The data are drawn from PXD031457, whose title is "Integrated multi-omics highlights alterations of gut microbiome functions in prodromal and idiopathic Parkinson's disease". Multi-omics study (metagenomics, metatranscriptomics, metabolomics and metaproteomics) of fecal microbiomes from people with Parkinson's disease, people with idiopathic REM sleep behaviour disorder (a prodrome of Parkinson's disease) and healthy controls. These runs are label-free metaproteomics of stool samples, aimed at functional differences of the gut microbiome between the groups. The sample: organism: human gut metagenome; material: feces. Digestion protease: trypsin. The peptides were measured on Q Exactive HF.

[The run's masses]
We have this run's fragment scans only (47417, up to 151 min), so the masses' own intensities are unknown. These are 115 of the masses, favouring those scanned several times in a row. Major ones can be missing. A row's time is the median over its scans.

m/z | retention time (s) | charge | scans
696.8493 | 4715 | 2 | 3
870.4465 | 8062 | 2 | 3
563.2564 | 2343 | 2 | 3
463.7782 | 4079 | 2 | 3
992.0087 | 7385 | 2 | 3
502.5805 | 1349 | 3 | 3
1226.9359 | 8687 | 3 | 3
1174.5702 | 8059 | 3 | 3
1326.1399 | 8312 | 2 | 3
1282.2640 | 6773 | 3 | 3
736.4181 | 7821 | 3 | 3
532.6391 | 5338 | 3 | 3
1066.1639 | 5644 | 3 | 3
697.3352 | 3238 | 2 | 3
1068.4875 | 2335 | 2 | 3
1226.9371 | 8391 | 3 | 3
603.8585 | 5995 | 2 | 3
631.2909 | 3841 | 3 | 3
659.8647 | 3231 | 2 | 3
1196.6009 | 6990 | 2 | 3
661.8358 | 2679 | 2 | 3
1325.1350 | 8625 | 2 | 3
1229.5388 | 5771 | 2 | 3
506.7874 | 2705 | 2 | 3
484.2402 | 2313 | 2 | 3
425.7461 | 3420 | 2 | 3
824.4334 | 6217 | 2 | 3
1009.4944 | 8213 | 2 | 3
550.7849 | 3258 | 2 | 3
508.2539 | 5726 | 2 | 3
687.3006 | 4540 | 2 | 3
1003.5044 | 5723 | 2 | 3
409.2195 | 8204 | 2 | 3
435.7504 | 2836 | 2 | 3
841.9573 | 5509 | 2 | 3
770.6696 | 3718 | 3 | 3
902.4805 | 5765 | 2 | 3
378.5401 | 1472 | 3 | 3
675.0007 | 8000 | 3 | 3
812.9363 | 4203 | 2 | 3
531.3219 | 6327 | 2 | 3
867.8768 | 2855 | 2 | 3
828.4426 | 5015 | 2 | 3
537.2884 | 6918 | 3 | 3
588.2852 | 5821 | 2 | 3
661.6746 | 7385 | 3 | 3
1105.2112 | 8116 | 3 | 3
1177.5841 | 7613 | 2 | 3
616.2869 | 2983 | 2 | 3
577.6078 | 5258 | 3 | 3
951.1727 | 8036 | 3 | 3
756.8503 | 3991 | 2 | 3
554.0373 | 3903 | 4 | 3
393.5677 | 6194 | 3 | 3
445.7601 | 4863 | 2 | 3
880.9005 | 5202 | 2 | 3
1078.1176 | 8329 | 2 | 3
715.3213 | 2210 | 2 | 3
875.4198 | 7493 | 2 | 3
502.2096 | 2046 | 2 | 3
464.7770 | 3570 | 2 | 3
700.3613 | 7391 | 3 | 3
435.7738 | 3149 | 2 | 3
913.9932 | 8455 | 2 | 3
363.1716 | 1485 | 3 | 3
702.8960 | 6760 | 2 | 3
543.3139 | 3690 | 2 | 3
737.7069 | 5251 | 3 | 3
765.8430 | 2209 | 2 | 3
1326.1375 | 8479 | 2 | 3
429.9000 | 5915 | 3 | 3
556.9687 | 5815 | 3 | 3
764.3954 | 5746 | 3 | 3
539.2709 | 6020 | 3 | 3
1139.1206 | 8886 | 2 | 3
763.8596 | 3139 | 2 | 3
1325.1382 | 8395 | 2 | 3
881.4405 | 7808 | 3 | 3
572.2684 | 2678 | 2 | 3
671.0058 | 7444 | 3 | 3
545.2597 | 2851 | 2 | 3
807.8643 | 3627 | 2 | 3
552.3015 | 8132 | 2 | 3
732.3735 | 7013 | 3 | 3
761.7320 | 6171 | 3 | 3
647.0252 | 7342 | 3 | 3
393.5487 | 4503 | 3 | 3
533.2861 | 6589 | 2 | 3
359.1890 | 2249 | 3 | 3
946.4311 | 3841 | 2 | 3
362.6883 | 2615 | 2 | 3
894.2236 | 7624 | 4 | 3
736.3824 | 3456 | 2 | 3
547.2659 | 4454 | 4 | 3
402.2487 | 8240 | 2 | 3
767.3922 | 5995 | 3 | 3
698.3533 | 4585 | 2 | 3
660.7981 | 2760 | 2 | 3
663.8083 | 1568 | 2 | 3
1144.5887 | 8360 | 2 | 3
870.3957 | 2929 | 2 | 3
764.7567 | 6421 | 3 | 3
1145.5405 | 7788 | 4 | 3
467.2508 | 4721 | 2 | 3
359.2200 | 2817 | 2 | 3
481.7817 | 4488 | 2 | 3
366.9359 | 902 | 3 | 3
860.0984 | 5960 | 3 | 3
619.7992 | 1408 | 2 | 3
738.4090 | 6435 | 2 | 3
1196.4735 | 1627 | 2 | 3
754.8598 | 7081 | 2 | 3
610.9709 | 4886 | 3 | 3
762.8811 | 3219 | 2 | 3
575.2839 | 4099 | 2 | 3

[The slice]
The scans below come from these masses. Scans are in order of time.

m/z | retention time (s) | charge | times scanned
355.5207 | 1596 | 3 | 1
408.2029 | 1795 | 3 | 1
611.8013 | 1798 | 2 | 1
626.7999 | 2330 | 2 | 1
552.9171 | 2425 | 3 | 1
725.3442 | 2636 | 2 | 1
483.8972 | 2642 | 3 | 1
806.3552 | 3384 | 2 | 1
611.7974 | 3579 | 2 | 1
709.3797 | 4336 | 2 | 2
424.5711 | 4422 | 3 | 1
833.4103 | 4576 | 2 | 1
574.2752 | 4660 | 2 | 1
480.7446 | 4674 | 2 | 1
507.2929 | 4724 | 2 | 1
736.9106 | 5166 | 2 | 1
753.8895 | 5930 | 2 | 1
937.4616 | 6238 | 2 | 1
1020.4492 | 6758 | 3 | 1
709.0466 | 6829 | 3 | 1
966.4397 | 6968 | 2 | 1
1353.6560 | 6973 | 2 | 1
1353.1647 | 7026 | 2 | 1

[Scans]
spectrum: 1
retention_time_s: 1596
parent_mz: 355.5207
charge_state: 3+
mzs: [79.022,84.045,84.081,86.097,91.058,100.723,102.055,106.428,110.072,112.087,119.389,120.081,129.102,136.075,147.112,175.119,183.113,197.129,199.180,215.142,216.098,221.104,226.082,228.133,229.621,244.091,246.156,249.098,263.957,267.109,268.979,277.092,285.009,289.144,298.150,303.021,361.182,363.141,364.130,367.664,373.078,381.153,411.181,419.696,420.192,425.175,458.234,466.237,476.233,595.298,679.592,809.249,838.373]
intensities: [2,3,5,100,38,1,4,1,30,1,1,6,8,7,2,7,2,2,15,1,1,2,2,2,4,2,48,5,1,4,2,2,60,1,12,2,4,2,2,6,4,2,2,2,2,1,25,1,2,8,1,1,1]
Explained peaks:
* 175.119 = y1
* 246.156 = y2
* 361.182 = y3
* 458.234 = y4
* 229.621 = y4++
* 595.298 = y5
* 298.150 = y5++
* 838.373 = y7
* 419.696 = y7++
* 476.233 = y8++
* 289.144 = y5-H2O++
* 411.181 = y7-NH3++
* 199.180 = a2
* 216.098 = NE-CO internal
* 226.082 = NE-H2O internal
* 228.133 = LN internal
* 244.091 = NE internal
* 249.098 = EH-H2O internal
* 267.109 = EH internal
* 363.141 = NEH-H2O internal
* 381.153 = NEH internal
* 84.045 = Imm-E-H2O
* 86.097 = Imm-L/I
* 102.055 = Imm-E
* 110.072 = Imm-H
* 112.087 = Imm-R-NH3
Proposed peptides: {"LLNEHPDAR": "99%"}

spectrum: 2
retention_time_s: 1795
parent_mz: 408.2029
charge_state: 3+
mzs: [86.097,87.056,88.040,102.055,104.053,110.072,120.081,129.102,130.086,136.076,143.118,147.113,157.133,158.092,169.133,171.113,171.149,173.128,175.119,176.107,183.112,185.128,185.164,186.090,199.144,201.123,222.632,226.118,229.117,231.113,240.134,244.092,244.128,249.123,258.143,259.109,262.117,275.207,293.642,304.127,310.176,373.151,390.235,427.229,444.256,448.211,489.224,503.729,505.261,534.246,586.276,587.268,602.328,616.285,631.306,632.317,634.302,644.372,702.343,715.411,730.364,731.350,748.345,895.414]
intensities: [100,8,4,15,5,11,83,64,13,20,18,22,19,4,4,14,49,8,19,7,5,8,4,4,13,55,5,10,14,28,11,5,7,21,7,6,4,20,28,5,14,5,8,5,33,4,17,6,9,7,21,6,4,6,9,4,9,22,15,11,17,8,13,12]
Explained peaks:
* 147.113 = y1
* 275.207 = y2
* 390.235 = y3
* 505.261 = y4
* 634.302 = y5
* 748.345 = y6
* 895.414 = y7
* 448.211 = y7++
* 199.144 = b2
* 129.102 = y1-H2O
* 130.086 = y1-NH3
* 244.128 = y4-H2O++
* 503.729 = y8-H2O++
* 310.176 = b3-H2O
* 171.149 = a2
* 87.056 = Imm-N
* 88.040 = Imm-D
* 102.055 = Imm-E
* 120.081 = Imm-F
Proposed peptides: {"VVEFNEDDKK": "99%"}

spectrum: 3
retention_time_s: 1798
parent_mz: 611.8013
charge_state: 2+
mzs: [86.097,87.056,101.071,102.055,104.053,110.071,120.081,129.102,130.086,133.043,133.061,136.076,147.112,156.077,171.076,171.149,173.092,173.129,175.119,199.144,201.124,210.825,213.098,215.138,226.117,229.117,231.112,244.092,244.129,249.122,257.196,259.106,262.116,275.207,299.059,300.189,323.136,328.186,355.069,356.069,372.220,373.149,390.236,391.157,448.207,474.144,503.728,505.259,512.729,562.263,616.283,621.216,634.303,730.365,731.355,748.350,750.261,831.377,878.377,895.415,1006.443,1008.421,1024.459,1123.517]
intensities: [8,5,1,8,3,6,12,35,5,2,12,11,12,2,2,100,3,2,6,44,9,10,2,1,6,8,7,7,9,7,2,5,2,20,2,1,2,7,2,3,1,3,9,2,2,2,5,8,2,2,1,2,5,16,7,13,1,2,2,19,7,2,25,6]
The same neutral mass as scan 2, at another charge and at about the same time. The peaks in common include scan 2's y1, y2, y3, y4, y5, y6, y7 and y7++.
Explained peaks:
* 147.112 = y1
* 275.207 = y2
* 390.236 = y3
* 505.259 = y4
* 634.303 = y5
* 748.350 = y6
* 895.415 = y7
* 448.207 = y7++
* 1024.459 = y8
* 512.729 = y8++
* 1123.517 = y9
* 562.263 = y9++
* 199.144 = b2
* 328.186 = b3
* 129.102 = y1-H2O
* 130.086 = y1-NH3
* 257.196 = y2-H2O
* 372.220 = y3-H2O
* 616.283 = y5-H2O
* 878.377 = y7-NH3
* 1006.443 = y8-H2O
* 503.728 = y8-H2O++
* 171.149 = a2
* 300.189 = a3
* 201.124 = VE-CO internal
* 229.117 = VE internal
* 244.092 = NE internal
* 244.129 = DK internal
* 262.116 = FN internal
* 373.149 = EFN-H2O internal
* 391.157 = EFN internal
* 474.144 = NEDD internal
* 87.056 = Imm-N
* 102.055 = Imm-E
* 120.081 = Imm-F
Proposed peptides: {"VVEFNEDDKK": "99%"}

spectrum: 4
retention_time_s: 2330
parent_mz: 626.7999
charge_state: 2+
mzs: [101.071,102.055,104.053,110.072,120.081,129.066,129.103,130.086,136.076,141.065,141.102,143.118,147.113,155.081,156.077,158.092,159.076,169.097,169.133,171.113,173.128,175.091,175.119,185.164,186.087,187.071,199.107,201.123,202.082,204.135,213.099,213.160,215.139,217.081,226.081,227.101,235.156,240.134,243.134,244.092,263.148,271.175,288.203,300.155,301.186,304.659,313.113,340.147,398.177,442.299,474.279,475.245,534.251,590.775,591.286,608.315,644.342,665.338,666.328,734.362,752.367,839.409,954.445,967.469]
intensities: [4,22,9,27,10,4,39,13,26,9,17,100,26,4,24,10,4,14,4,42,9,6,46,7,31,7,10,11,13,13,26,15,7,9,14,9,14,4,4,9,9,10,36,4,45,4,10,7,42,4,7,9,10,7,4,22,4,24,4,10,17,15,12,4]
Explained peaks:
* 156.077 = y1
* 213.099 = y2
* 398.177 = y4
* 608.315 = y6
* 304.659 = y6++
* 665.338 = y7
* 752.367 = y8
* 839.409 = y9
* 171.113 = b2
* 300.155 = b3
* 591.286 = y6-NH3
* 734.362 = y8-H2O
* 143.118 = a2
* 101.071 = Imm-Q
* 102.055 = Imm-E
* 110.072 = Imm-H
Proposed peptides: {"GIENSSGPLGQGH": "99%"}

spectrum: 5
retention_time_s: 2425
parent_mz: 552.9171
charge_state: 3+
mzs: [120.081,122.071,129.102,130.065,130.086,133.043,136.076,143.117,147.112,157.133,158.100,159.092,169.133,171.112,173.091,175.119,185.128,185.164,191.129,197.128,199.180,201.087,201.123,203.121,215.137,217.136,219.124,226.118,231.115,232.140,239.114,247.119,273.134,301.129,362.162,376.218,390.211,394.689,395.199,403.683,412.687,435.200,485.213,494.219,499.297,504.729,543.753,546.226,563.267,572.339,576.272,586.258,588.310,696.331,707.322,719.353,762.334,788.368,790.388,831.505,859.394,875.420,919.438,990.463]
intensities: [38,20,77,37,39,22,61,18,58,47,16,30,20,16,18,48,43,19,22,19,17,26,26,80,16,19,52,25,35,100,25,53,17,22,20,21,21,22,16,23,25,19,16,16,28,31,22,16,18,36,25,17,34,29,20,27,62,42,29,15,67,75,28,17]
Explained peaks:
* 147.112 = y1
* 435.200 = y4
* 563.267 = y5
* 788.368 = y7
* 394.689 = y7++
* 859.394 = y8
* 239.114 = b2
* 395.199 = b4
* 129.102 = y1-H2O
* 130.086 = y1-NH3
* 546.226 = y5-NH3
* 133.043 = Imm-C(cam)
* 159.092 = Imm-W
Proposed peptides: {"THGVGWC(cam)APQQGAC(cam)K": "99%"}

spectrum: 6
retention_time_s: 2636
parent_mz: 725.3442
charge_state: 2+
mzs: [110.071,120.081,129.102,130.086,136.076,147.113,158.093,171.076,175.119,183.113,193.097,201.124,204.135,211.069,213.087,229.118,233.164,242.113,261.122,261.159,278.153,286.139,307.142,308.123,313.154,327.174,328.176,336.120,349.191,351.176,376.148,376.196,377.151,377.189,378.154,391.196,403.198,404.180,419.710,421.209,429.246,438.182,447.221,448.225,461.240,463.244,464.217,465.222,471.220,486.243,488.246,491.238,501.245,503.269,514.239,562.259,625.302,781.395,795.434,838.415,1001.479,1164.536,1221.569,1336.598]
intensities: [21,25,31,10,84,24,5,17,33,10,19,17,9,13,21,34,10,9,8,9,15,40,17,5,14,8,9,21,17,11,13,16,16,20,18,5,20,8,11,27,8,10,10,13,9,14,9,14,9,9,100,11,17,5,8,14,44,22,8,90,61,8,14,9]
Explained peaks:
* 175.119 = y1
* 391.196 = y3
* 488.246 = y4
* 625.302 = y5
* 781.395 = y7
* 838.415 = y8
* 419.710 = y8++
* 1001.479 = y9
* 501.245 = y9++
* 1164.536 = y10
* 1221.569 = y11
* 1336.598 = y12
* 229.118 = b2
* 286.139 = b3
* 158.093 = y1-NH3
* 471.220 = y4-NH3
* 201.124 = a2
* 336.120 = DGY internal
* 351.176 = GGVH internal
* 110.071 = Imm-H
* 136.076 = Imm-Y
Proposed peptides: {"LDGYYGGVHPSER": "99%"}

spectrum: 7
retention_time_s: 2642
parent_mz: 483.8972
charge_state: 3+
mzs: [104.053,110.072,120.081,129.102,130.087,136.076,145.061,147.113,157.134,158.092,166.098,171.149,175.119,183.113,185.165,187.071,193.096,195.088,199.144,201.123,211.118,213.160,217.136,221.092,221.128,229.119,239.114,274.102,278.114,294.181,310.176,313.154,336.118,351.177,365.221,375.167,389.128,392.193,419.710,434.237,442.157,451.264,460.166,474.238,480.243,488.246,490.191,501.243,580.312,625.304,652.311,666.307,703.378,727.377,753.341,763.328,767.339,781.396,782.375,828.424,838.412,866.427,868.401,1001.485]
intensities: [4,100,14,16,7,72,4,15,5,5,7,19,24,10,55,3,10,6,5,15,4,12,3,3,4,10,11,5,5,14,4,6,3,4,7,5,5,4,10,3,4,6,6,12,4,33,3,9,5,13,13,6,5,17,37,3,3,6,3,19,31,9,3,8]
Same neutral mass as scan 6, at another charge and at about the same time. The peaks in common include that scan's y1, y4, y5, y7, y8, y8++, y9 and y9++.
Explained peaks:
* 175.119 = y1
* 488.246 = y4
* 625.304 = y5
* 313.154 = y5++
* 781.396 = y7
* 838.412 = y8
* 419.710 = y8++
* 1001.485 = y9
* 501.243 = y9++
* 229.119 = b2
* 158.092 = y1-NH3
* 201.123 = a2
* 193.096 = GY-CO internal
* 221.092 = GY internal
* 278.114 = YGG internal
* 336.118 = DGY internal
* 351.177 = GGVH internal
* 110.072 = Imm-H
* 136.076 = Imm-Y
Proposed peptides: {"LDGYYGGVHPSER": "99%"}

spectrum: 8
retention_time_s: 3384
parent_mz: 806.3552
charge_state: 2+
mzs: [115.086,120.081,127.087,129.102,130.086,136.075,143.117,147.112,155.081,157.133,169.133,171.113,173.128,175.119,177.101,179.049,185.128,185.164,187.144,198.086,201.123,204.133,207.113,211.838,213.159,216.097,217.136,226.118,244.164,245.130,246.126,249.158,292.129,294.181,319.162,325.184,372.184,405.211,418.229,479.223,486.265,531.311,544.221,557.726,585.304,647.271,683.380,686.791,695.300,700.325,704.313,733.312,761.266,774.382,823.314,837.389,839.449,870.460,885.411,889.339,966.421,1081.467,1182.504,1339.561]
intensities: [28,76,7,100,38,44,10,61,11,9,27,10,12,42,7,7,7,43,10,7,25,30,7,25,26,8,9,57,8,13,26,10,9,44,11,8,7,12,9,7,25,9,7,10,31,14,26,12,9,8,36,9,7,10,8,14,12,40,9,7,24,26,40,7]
Explained peaks:
* 147.112 = y1
* 294.181 = y2
* 585.304 = y4
* 700.325 = y5
* 837.389 = y6
* 966.421 = y7
* 1081.467 = y8
* 1182.504 = y9
* 704.313 = y11++
* 733.312 = b12++
* 129.102 = y1-H2O
* 130.086 = y1-NH3
* 405.211 = y3-NH3
* 647.271 = y10-NH3++
* 695.300 = y11-H2O++
* 177.101 = a2
* 120.081 = Imm-F
* 136.075 = Imm-Y
Proposed peptides: {"FGPQTDEHDYQFK": "99%"}

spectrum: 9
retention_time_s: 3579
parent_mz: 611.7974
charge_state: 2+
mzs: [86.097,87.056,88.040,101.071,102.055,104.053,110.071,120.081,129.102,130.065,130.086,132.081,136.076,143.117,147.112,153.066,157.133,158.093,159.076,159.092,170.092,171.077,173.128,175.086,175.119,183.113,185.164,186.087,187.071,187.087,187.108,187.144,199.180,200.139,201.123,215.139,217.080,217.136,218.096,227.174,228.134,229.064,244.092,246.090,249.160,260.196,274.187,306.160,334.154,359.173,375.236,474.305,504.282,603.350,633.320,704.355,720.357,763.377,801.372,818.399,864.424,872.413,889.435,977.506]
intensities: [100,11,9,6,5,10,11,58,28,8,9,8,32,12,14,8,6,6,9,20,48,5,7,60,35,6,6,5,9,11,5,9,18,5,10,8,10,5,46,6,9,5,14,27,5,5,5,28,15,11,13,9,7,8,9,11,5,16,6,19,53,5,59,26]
Explained peaks:
* 175.119 = y1
* 274.187 = y2
* 375.236 = y3
* 504.282 = y4
* 633.320 = y5
* 704.355 = y6
* 818.399 = y7
* 889.435 = y8
* 334.154 = b2
* 158.093 = y1-NH3
* 801.372 = y7-NH3
* 872.413 = y8-NH3
* 306.160 = a2
* 87.056 = Imm-N
* 102.055 = Imm-E
* 120.081 = Imm-F
* 159.092 = Imm-W
Proposed peptides: {"FWANAEETVR": "99%"}

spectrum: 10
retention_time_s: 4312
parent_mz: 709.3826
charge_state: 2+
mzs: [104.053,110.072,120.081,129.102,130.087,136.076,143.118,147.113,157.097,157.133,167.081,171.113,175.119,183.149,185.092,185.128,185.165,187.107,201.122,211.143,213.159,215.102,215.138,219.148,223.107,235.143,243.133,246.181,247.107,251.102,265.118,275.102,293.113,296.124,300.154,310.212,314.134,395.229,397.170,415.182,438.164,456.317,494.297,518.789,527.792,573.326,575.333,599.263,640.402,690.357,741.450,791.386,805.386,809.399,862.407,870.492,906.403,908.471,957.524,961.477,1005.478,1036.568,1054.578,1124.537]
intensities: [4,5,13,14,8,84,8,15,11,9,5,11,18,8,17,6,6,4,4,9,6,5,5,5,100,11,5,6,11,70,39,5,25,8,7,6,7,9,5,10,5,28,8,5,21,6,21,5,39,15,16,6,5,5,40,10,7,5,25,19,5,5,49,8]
Explained peaks:
* 147.113 = y1
* 246.181 = y2
* 456.317 = y4
* 640.402 = y6
* 741.450 = y7
* 870.492 = y8
* 957.524 = y9
* 1054.578 = y10
* 527.792 = y10++
* 251.102 = b2
* 129.102 = y1-H2O
* 130.087 = y1-NH3
* 1036.568 = y10-H2O
* 518.789 = y10-H2O++
* 575.333 = y11-H2O++
* 223.107 = a2
* 157.097 = PS-CO internal
* 167.081 = PS-H2O internal
* 183.149 = LP-CO internal
* 185.092 = PS internal
* 185.165 = LV-CO internal
* 211.143 = LP internal
* 213.159 = LV internal
* 296.124 = PSE-H2O internal
* 310.212 = PLV internal
* 314.134 = PSE internal
* 395.229 = PSPL internal
* 415.182 = PSET internal
* 494.297 = PSPLV internal
* 599.263 = PSETPS internal
* 136.076 = Imm-Y
Proposed peptides: {"SYLPSETPSPLVK": "99%"}

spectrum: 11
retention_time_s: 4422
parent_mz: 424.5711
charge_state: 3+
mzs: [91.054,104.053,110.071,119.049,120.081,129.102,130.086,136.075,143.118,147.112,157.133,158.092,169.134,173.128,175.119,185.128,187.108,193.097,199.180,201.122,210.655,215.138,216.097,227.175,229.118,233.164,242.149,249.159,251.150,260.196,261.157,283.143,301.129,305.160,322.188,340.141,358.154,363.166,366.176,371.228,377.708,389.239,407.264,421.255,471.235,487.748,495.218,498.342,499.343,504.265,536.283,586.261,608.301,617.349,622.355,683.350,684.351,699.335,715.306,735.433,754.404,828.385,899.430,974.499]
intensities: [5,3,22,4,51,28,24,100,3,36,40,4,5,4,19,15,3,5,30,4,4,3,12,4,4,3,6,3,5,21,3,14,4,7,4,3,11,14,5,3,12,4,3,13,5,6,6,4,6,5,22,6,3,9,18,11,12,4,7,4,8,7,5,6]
Explained peaks:
* 147.112 = y1
* 260.196 = y2
* 389.239 = y3
* 504.265 = y4
* 617.349 = y5
* 754.404 = y6
* 377.708 = y6++
* 974.499 = y8
* 487.748 = y8++
* 185.128 = b2
* 129.102 = y1-H2O
* 130.086 = y1-NH3
* 371.228 = y3-H2O
* 157.133 = a2
* 201.122 = LD-CO internal
* 229.118 = LD internal
* 242.149 = ALG internal
* 251.150 = HL internal
* 301.129 = YH internal
* 366.176 = HLD internal
* 471.235 = LGYH internal
* 495.218 = HLDE internal
* 110.071 = Imm-H
* 136.075 = Imm-Y
Proposed peptides: {"IALGYHLDEIK": "99%"}

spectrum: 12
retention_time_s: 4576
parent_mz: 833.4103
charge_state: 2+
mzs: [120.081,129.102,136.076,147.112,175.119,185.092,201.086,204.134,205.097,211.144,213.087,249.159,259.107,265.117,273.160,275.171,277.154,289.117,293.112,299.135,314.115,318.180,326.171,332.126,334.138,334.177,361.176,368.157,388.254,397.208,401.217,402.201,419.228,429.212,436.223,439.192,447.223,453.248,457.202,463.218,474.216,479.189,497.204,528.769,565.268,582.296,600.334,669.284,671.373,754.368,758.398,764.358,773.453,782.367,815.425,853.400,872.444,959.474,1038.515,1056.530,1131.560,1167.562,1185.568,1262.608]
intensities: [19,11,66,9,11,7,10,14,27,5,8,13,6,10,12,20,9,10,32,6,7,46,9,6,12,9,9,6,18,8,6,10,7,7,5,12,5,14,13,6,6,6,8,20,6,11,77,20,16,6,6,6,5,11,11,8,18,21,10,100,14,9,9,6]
Explained peaks:
* 147.112 = y1
* 204.134 = y2
* 275.171 = y3
* 388.254 = y4
* 600.334 = y6
* 671.373 = y7
* 758.398 = y8
* 815.425 = y9
* 872.444 = y10
* 959.474 = y11
* 1056.530 = y12
* 528.769 = y12++
* 1185.568 = y13
* 205.097 = b2
* 318.180 = b3
* 129.102 = y1-H2O
* 1038.515 = y12-H2O
* 1167.562 = y13-H2O
* 185.092 = PS internal
* 213.087 = PD internal
* 249.159 = LY-CO internal
* 265.117 = YE-CO internal
* 277.154 = LY internal
* 293.112 = YE internal
* 299.135 = PSGG internal
* 326.171 = PDI internal
* 334.177 = GLY internal
* 397.208 = APDI internal
* 457.202 = PSGGSA internal
* 463.218 = GLYE internal
* 120.081 = Imm-F
* 136.076 = Imm-Y
Proposed peptides: {"FGLYEPSGGSAPDIAGK": "99%"}

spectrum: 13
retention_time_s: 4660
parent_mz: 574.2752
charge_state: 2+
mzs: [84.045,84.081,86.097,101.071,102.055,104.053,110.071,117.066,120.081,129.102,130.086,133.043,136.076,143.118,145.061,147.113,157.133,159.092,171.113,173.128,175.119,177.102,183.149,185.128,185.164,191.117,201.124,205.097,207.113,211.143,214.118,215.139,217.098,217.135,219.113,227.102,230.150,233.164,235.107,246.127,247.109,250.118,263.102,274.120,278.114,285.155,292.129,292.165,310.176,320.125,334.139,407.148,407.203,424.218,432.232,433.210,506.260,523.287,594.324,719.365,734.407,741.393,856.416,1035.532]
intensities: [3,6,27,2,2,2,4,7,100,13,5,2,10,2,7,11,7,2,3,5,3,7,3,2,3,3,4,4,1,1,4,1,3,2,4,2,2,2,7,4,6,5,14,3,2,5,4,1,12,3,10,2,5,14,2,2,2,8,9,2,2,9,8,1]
Explained peaks:
* 147.113 = y1
* 310.176 = y2
* 424.218 = y3
* 523.287 = y4
* 594.324 = y5
* 741.393 = y6
* 856.416 = y7
* 145.061 = b2
* 292.129 = b3
* 129.102 = y1-H2O
* 130.086 = y1-NH3
* 292.165 = y2-H2O
* 506.260 = y4-NH3
* 274.120 = b3-H2O
* 117.066 = a2
* 143.118 = AV-CO internal
* 171.113 = AV internal
* 177.102 = GF-CO internal
* 191.117 = FA-CO internal
* 205.097 = GF internal
* 214.118 = VN internal
* 219.113 = FA internal
* 235.107 = FD-CO internal
* 250.118 = NY-CO internal
* 263.102 = FD internal
* 278.114 = NY internal
* 285.155 = AVN internal
* 320.125 = GFD internal
* 334.139 = DFA internal
* 433.210 = DFAV internal
* 84.081 = Imm-K-NH3
* 120.081 = Imm-F
* 136.076 = Imm-Y
Proposed peptides: {"SGFDFAVNYK": "99%"}

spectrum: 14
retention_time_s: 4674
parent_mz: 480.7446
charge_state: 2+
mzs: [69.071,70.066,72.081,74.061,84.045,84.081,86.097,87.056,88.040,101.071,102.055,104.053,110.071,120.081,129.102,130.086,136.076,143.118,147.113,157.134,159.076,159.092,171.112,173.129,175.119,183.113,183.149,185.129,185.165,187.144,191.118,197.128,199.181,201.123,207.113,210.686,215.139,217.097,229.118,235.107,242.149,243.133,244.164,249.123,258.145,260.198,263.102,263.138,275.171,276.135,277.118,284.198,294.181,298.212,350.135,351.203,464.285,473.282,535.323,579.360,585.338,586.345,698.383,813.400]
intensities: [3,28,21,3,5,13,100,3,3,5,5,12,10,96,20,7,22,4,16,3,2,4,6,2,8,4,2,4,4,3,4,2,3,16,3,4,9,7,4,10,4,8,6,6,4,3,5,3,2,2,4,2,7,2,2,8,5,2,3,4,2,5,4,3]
Explained peaks:
* 147.113 = y1
* 294.181 = y2
* 351.203 = y3
* 464.285 = y4
* 535.323 = y5
* 698.383 = y6
* 263.102 = b2
* 129.102 = y1-H2O
* 130.086 = y1-NH3
* 235.107 = a2
* 143.118 = LG-CO internal
* 157.134 = AL-CO internal
* 171.112 = LG internal
* 185.129 = AL internal
* 242.149 = ALG internal
* 350.135 = DYA internal
* 84.081 = Imm-K-NH3
* 86.097 = Imm-L/I
* 88.040 = Imm-D
* 120.081 = Imm-F
* 136.076 = Imm-Y
Proposed peptides: {"FDYALGFK": "99%"}

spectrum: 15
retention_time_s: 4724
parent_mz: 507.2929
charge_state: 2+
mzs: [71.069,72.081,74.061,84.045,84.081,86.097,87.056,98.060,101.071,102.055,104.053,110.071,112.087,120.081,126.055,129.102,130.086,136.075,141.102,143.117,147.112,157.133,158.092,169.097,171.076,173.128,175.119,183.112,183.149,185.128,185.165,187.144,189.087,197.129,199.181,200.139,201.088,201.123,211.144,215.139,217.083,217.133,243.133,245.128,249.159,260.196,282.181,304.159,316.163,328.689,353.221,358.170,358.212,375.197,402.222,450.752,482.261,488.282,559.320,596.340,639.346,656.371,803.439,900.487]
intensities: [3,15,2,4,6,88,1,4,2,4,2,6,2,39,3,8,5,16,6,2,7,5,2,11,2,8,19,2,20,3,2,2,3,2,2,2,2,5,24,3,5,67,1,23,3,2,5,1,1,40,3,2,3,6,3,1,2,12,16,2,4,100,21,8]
Explained peaks:
* 175.119 = y1
* 304.159 = y2
* 375.197 = y3
* 488.282 = y4
* 559.320 = y5
* 656.371 = y6
* 328.689 = y6++
* 803.439 = y7
* 402.222 = y7++
* 900.487 = y8
* 450.752 = y8++
* 211.144 = b2
* 358.212 = b3
* 158.092 = y1-NH3
* 358.170 = y3-NH3
* 639.346 = y6-NH3
* 183.149 = a2
* 141.102 = PA-CO internal
* 157.133 = AL-CO internal
* 169.097 = PA internal
* 185.128 = AL internal
* 201.088 = AE internal
* 217.133 = PF-CO internal
* 245.128 = PF internal
* 282.181 = PAL internal
* 316.163 = FPA internal
* 353.221 = PALA internal
* 482.261 = PALAE internal
* 84.045 = Imm-E-H2O
* 86.097 = Imm-L/I
* 102.055 = Imm-E
* 112.087 = Imm-R-NH3
* 120.081 = Imm-F
Proposed peptides: {"IPFPALAER": "99%"}

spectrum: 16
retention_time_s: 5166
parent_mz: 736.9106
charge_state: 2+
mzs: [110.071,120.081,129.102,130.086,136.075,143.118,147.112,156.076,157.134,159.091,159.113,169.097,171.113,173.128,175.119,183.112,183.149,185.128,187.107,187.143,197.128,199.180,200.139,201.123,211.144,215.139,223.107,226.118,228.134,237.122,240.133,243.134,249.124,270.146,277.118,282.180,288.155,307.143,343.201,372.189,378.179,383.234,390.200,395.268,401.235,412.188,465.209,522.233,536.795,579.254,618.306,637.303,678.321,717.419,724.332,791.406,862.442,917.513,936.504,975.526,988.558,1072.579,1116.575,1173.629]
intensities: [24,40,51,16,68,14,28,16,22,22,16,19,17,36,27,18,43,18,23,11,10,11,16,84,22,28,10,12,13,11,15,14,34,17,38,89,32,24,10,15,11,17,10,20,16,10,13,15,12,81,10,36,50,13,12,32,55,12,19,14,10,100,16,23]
Explained peaks:
* 147.112 = y1
* 307.143 = y2
* 378.179 = y3
* 465.209 = y4
* 522.233 = y5
* 579.254 = y6
* 678.321 = y7
* 791.406 = y8
* 862.442 = y9
* 975.526 = y10
* 1072.579 = y11
* 536.795 = y11++
* 1173.629 = y12
* 201.123 = b2
* 401.235 = b4
* 129.102 = y1-H2O
* 130.086 = y1-NH3
* 183.112 = b2-H2O
* 282.180 = b3-H2O
* 173.128 = a2
* 157.134 = IA-CO internal
* 159.113 = SV-CO internal
* 169.097 = SV-H2O internal
* 183.149 = PI-CO internal
* 185.128 = IA internal
* 187.107 = SV internal
* 211.144 = PI internal
* 270.146 = SVT-H2O internal
* 288.155 = SVT internal
Proposed peptides: {"ISVTPIALVGGSAC(cam)K": "99%"}

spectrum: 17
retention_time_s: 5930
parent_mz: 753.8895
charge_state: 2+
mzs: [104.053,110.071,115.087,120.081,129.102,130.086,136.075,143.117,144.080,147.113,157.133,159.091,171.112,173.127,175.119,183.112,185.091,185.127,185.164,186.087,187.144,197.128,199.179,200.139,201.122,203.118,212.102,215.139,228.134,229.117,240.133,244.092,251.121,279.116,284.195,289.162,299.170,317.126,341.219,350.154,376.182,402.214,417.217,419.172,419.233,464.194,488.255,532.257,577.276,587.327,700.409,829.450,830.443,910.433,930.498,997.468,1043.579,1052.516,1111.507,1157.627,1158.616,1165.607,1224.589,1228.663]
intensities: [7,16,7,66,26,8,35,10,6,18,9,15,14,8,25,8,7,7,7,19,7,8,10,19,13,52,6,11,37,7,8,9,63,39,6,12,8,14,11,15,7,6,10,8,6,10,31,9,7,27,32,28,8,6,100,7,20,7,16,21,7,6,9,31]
Explained peaks:
* 175.119 = y1
* 289.162 = y3
* 417.217 = y4
* 488.255 = y5
* 587.327 = y6
* 700.409 = y7
* 829.450 = y8
* 930.498 = y9
* 1043.579 = y10
* 1157.627 = y11
* 1228.663 = y12
* 279.116 = b2
* 350.154 = b3
* 464.194 = b4
* 577.276 = b5
* 251.121 = a2
* 143.117 = VA-CO internal
* 171.112 = VA internal
* 186.087 = AN internal
* 187.144 = IT-CO internal
* 197.128 = IT-H2O internal
* 200.139 = NI-CO internal
* 215.139 = IT internal
* 228.134 = NI internal
* 284.195 = LVA internal
* 299.170 = ANI internal
* 317.126 = MAN internal
* 104.053 = Imm-M
* 120.081 = Imm-F
Proposed peptides: {"FMANITELVAQGGR": "99%"}

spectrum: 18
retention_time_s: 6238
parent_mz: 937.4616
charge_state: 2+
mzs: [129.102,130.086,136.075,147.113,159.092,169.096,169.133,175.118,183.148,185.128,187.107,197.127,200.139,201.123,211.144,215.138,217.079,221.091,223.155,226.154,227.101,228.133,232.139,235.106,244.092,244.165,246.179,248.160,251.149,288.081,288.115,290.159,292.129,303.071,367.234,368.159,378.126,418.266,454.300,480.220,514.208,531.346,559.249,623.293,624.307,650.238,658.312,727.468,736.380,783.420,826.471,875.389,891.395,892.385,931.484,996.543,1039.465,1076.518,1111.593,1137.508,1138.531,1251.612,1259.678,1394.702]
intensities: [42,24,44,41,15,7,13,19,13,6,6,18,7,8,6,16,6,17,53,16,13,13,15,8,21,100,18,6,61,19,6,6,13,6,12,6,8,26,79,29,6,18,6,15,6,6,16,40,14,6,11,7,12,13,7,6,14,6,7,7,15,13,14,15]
Explained peaks:
* 147.113 = y1
* 246.179 = y2
* 623.293 = y5
* 736.380 = y6
* 251.149 = b2
* 480.220 = b5
* 891.395 = b9
* 129.102 = y1-H2O
* 130.086 = y1-NH3
* 290.159 = b3-H2O
* 223.155 = a2
* 228.133 = LGG internal
* 378.126 = FDD internal
* 559.249 = PENAF internal
Proposed peptides: {"HLGGDPENAFVIFDDVK picked at isotope +1": "85%"}

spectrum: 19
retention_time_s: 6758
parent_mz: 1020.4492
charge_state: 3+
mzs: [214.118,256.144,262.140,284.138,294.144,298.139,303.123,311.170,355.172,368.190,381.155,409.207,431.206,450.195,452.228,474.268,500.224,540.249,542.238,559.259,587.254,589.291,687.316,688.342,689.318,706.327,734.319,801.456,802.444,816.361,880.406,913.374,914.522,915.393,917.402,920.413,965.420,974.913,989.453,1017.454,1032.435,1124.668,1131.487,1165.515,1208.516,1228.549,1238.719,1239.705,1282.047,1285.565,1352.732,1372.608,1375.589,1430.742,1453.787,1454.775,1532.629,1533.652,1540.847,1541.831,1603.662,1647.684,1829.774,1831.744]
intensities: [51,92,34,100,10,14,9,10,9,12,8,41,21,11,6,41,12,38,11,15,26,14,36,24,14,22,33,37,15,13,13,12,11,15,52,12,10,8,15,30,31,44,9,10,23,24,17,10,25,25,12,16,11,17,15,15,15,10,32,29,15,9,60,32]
Explained peaks:
* 262.140 = y2
* 409.207 = y3
* 540.249 = y4
* 687.316 = y5
* 816.361 = y6
* 917.402 = y7
* 1032.435 = y8
* 1131.487 = y9
* 1228.549 = y10
* 1285.565 = y11
* 1372.608 = y12
* 1532.629 = y13
* 1603.662 = y14
* 1829.774 = y16
* 915.393 = y16++
* 1208.516 = y21++
* 1282.047 = y22++
* 214.118 = b2
* 311.170 = b3
* 450.195 = y7-H2O++
* 974.913 = y17-H2O++
* 294.144 = b3-NH3
* 298.139 = PEA internal
* 431.206 = PWF internal
* 500.224 = SQFH internal
Proposed peptides: {"VNPWFSSQFHPEAC(cam)SGPVDTEFMFDK": "99%"}

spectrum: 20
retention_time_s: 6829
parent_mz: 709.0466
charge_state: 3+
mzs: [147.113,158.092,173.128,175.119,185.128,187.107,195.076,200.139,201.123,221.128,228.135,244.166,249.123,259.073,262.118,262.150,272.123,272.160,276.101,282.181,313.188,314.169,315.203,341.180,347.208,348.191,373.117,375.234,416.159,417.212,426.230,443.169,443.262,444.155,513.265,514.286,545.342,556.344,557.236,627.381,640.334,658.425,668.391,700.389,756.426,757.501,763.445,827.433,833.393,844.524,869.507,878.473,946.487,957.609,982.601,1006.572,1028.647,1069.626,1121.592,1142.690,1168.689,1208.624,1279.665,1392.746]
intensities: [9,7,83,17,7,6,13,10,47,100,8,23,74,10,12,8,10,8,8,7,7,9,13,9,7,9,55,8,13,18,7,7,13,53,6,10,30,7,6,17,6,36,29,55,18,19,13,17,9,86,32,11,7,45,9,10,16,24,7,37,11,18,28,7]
Explained peaks:
* 175.119 = y1
* 763.445 = y6
* 878.473 = y7
* 1006.572 = y8
* 1121.592 = y9
* 1208.624 = y10
* 1279.665 = y11
* 640.334 = y11++
* 1392.746 = y12
* 827.433 = y15++
* 201.123 = b2
* 272.160 = b3
* 158.092 = y1-NH3
* 341.180 = b4-H2O
* 173.128 = a2
* 244.166 = a3
* 228.135 = IGG internal
* 262.118 = GGF internal
Proposed peptides: {"SLASIGGFIASDKDTINFLR": "99%"}

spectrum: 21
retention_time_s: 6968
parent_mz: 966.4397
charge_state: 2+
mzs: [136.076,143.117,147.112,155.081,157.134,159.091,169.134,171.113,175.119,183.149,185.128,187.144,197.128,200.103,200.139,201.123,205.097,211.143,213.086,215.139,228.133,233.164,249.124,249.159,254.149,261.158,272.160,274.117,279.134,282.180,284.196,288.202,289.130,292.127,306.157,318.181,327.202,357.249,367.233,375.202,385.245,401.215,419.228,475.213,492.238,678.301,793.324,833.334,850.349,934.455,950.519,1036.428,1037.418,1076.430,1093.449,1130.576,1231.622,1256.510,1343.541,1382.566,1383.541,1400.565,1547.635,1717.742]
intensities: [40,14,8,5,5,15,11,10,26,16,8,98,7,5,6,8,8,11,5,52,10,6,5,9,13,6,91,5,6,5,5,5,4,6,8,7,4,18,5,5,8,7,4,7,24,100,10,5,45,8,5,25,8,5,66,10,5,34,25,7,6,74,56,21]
Explained peaks:
* 175.119 = y1
* 306.157 = y2
* 492.238 = y3
* 678.301 = y5
* 793.324 = y6
* 850.349 = y7
* 1036.428 = y8
* 1093.449 = y9
* 1256.510 = y10
* 1343.541 = y11
* 1400.565 = y12
* 1547.635 = y13
* 1717.742 = y15
* 215.139 = b2
* 272.160 = b3
* 385.245 = b4
* 289.130 = y2-NH3
* 475.213 = y3-NH3
* 1076.430 = y9-NH3
* 1382.566 = y12-H2O
* 1383.541 = y12-NH3
* 197.128 = b2-H2O
* 254.149 = b3-H2O
* 367.233 = b4-H2O
* 187.144 = a2
* 357.249 = a4
* 143.117 = IG-CO internal
* 171.113 = IG internal
* 205.097 = FG internal
* 233.164 = LF-CO internal
* 261.158 = LF internal
* 274.117 = FGS-H2O internal
* 284.196 = IGL internal
* 292.127 = FGS internal
* 318.181 = GLF internal
* 375.202 = GLFG internal
* 136.076 = Imm-Y
* 159.091 = Imm-W
Proposed peptides: {"TIGLFGSYGWGDGEWMR": "99%"}

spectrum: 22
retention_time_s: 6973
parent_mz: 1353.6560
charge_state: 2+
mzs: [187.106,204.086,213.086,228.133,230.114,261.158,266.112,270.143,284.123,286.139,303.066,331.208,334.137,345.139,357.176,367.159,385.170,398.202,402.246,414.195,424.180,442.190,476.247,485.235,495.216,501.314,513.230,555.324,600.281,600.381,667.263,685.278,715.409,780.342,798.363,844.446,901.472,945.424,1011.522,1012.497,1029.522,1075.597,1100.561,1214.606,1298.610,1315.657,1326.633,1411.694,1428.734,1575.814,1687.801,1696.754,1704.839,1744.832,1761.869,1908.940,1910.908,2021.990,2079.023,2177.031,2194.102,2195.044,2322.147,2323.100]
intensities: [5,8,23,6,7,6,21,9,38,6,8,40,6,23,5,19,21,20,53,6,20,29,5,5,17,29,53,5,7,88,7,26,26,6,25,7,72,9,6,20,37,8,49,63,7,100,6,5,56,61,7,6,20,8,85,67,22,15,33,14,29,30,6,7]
Explained peaks:
* 331.208 = y3
* 402.246 = y4
* 501.314 = y5
* 600.381 = y6
* 715.409 = y7
* 844.446 = y8
* 901.472 = y9
* 1029.522 = y10
* 1100.561 = y11
* 1214.606 = y12
* 1315.657 = y13
* 1428.734 = y14
* 1575.814 = y15
* 1704.839 = y16
* 1761.869 = y17
* 1908.940 = y18
* 2021.990 = y19
* 1011.522 = y19++
* 2079.023 = y20
* 2194.102 = y21
* 2322.147 = y23
* 213.086 = b2
* 284.123 = b3
* 385.170 = b4
* 442.190 = b5
* 513.230 = b6
* 685.278 = b8
* 798.363 = b9
* 945.424 = b10
* 1012.497 = y10-NH3
* 1298.610 = y13-NH3
* 1411.694 = y14-NH3
* 1687.801 = y16-NH3
* 1744.832 = y17-NH3
* 2177.031 = y21-NH3
* 266.112 = b3-H2O
* 367.159 = b4-H2O
* 424.180 = b5-H2O
* 495.216 = b6-H2O
* 667.263 = b8-H2O
* 780.342 = b9-H2O
* 357.176 = a4
* 414.195 = a5
* 485.235 = a6
* 228.133 = VAG internal
* 230.114 = ATG internal
* 261.158 = LF internal
* 270.143 = PAT internal
* 286.139 = N(deam)GL internal
* 334.137 = FGE internal
* 345.139 = TGAN(deam) internal
* 398.202 = PATGA internal
* 476.247 = FLTN internal
Proposed peptides: {"DPATGAN(deam)GLFGEFLTNAQGEDVVAGVR": "98%"}

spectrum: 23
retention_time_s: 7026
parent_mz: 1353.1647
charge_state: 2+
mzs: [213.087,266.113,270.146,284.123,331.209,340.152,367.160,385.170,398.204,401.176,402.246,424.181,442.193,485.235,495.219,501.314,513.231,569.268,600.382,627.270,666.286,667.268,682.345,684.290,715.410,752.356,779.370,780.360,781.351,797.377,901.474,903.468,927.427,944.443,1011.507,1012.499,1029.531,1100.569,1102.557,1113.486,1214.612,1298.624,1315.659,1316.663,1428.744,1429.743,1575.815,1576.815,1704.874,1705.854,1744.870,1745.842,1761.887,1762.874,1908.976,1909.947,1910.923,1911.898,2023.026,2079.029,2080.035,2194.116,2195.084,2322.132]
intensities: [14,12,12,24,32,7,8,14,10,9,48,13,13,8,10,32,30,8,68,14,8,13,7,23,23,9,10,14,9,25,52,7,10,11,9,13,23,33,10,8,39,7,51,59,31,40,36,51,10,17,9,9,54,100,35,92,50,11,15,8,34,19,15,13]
Relative to scan 22, the neutral mass is about 0.98 Da lighter. Shared peaks include scan 22's y9, y10, y11, y12, y13, y14, y15 and y17. Moved by the same mass: scan 22's b8 to 684.290, b9 to 797.377, b10 to 944.443.
Explained peaks:
* 331.209 = y3
* 402.246 = y4
* 501.314 = y5
* 600.382 = y6
* 715.410 = y7
* 901.474 = y9
* 1029.531 = y10
* 1100.569 = y11
* 1214.612 = y12
* 1315.659 = y13
* 1428.744 = y14
* 1575.815 = y15
* 1761.887 = y17
* 213.087 = b2
* 284.123 = b3
* 385.170 = b4
* 442.193 = b5
* 513.231 = b6
* 627.270 = b7
* 684.290 = b8
* 797.377 = b9
* 944.443 = b10
* 1012.499 = y10-NH3
* 1298.624 = y13-NH3
* 266.113 = b3-H2O
* 367.160 = b4-H2O
* 424.181 = b5-H2O
* 495.219 = b6-H2O
* 666.286 = b8-H2O
* 667.268 = b8-NH3
* 779.370 = b9-H2O
* 927.427 = b10-NH3
* 1113.486 = b12-NH3
* 485.235 = a6
* 270.146 = PAT internal
* 398.204 = PATGA internal
* 1316.663 = y13 13C
* 1429.743 = y14 13C
* 1576.815 = y15 13C
Proposed peptides: {"DPATGANGLFGEFLTNAQGEDVVAGVR": "99%"}

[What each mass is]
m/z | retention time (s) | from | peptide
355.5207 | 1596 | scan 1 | LLNEHPDAR
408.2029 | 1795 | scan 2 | VVEFNEDDKK
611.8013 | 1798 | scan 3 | VVEFNEDDKK
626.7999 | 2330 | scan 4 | GIENSSGPLGQGH
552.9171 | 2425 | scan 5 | THGVGWC(cam)APQQGAC(cam)K
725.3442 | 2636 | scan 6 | LDGYYGGVHPSER
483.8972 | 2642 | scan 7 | LDGYYGGVHPSER
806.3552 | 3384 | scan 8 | FGPQTDEHDYQFK
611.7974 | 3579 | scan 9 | FWANAEETVR
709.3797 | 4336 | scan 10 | SYLPSETPSPLVK
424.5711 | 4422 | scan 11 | IALGYHLDEIK
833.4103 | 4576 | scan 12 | FGLYEPSGGSAPDIAGK
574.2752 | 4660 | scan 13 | SGFDFAVNYK
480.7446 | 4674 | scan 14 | FDYALGFK
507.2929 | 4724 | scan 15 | IPFPALAER
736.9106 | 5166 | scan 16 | ISVTPIALVGGSAC(cam)K
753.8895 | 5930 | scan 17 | FMANITELVAQGGR
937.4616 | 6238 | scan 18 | HLGGDPENAFVIFDDVK picked at isotope +1
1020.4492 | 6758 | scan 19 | VNPWFSSQFHPEAC(cam)SGPVDTEFMFDK
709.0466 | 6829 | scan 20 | SLASIGGFIASDKDTINFLR
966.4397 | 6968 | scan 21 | TIGLFGSYGWGDGEWMR
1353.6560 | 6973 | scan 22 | DPATGAN(deam)GLFGEFLTNAQGEDVVAGVR
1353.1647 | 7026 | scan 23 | DPATGANGLFGEFLTNAQGEDVVAGVR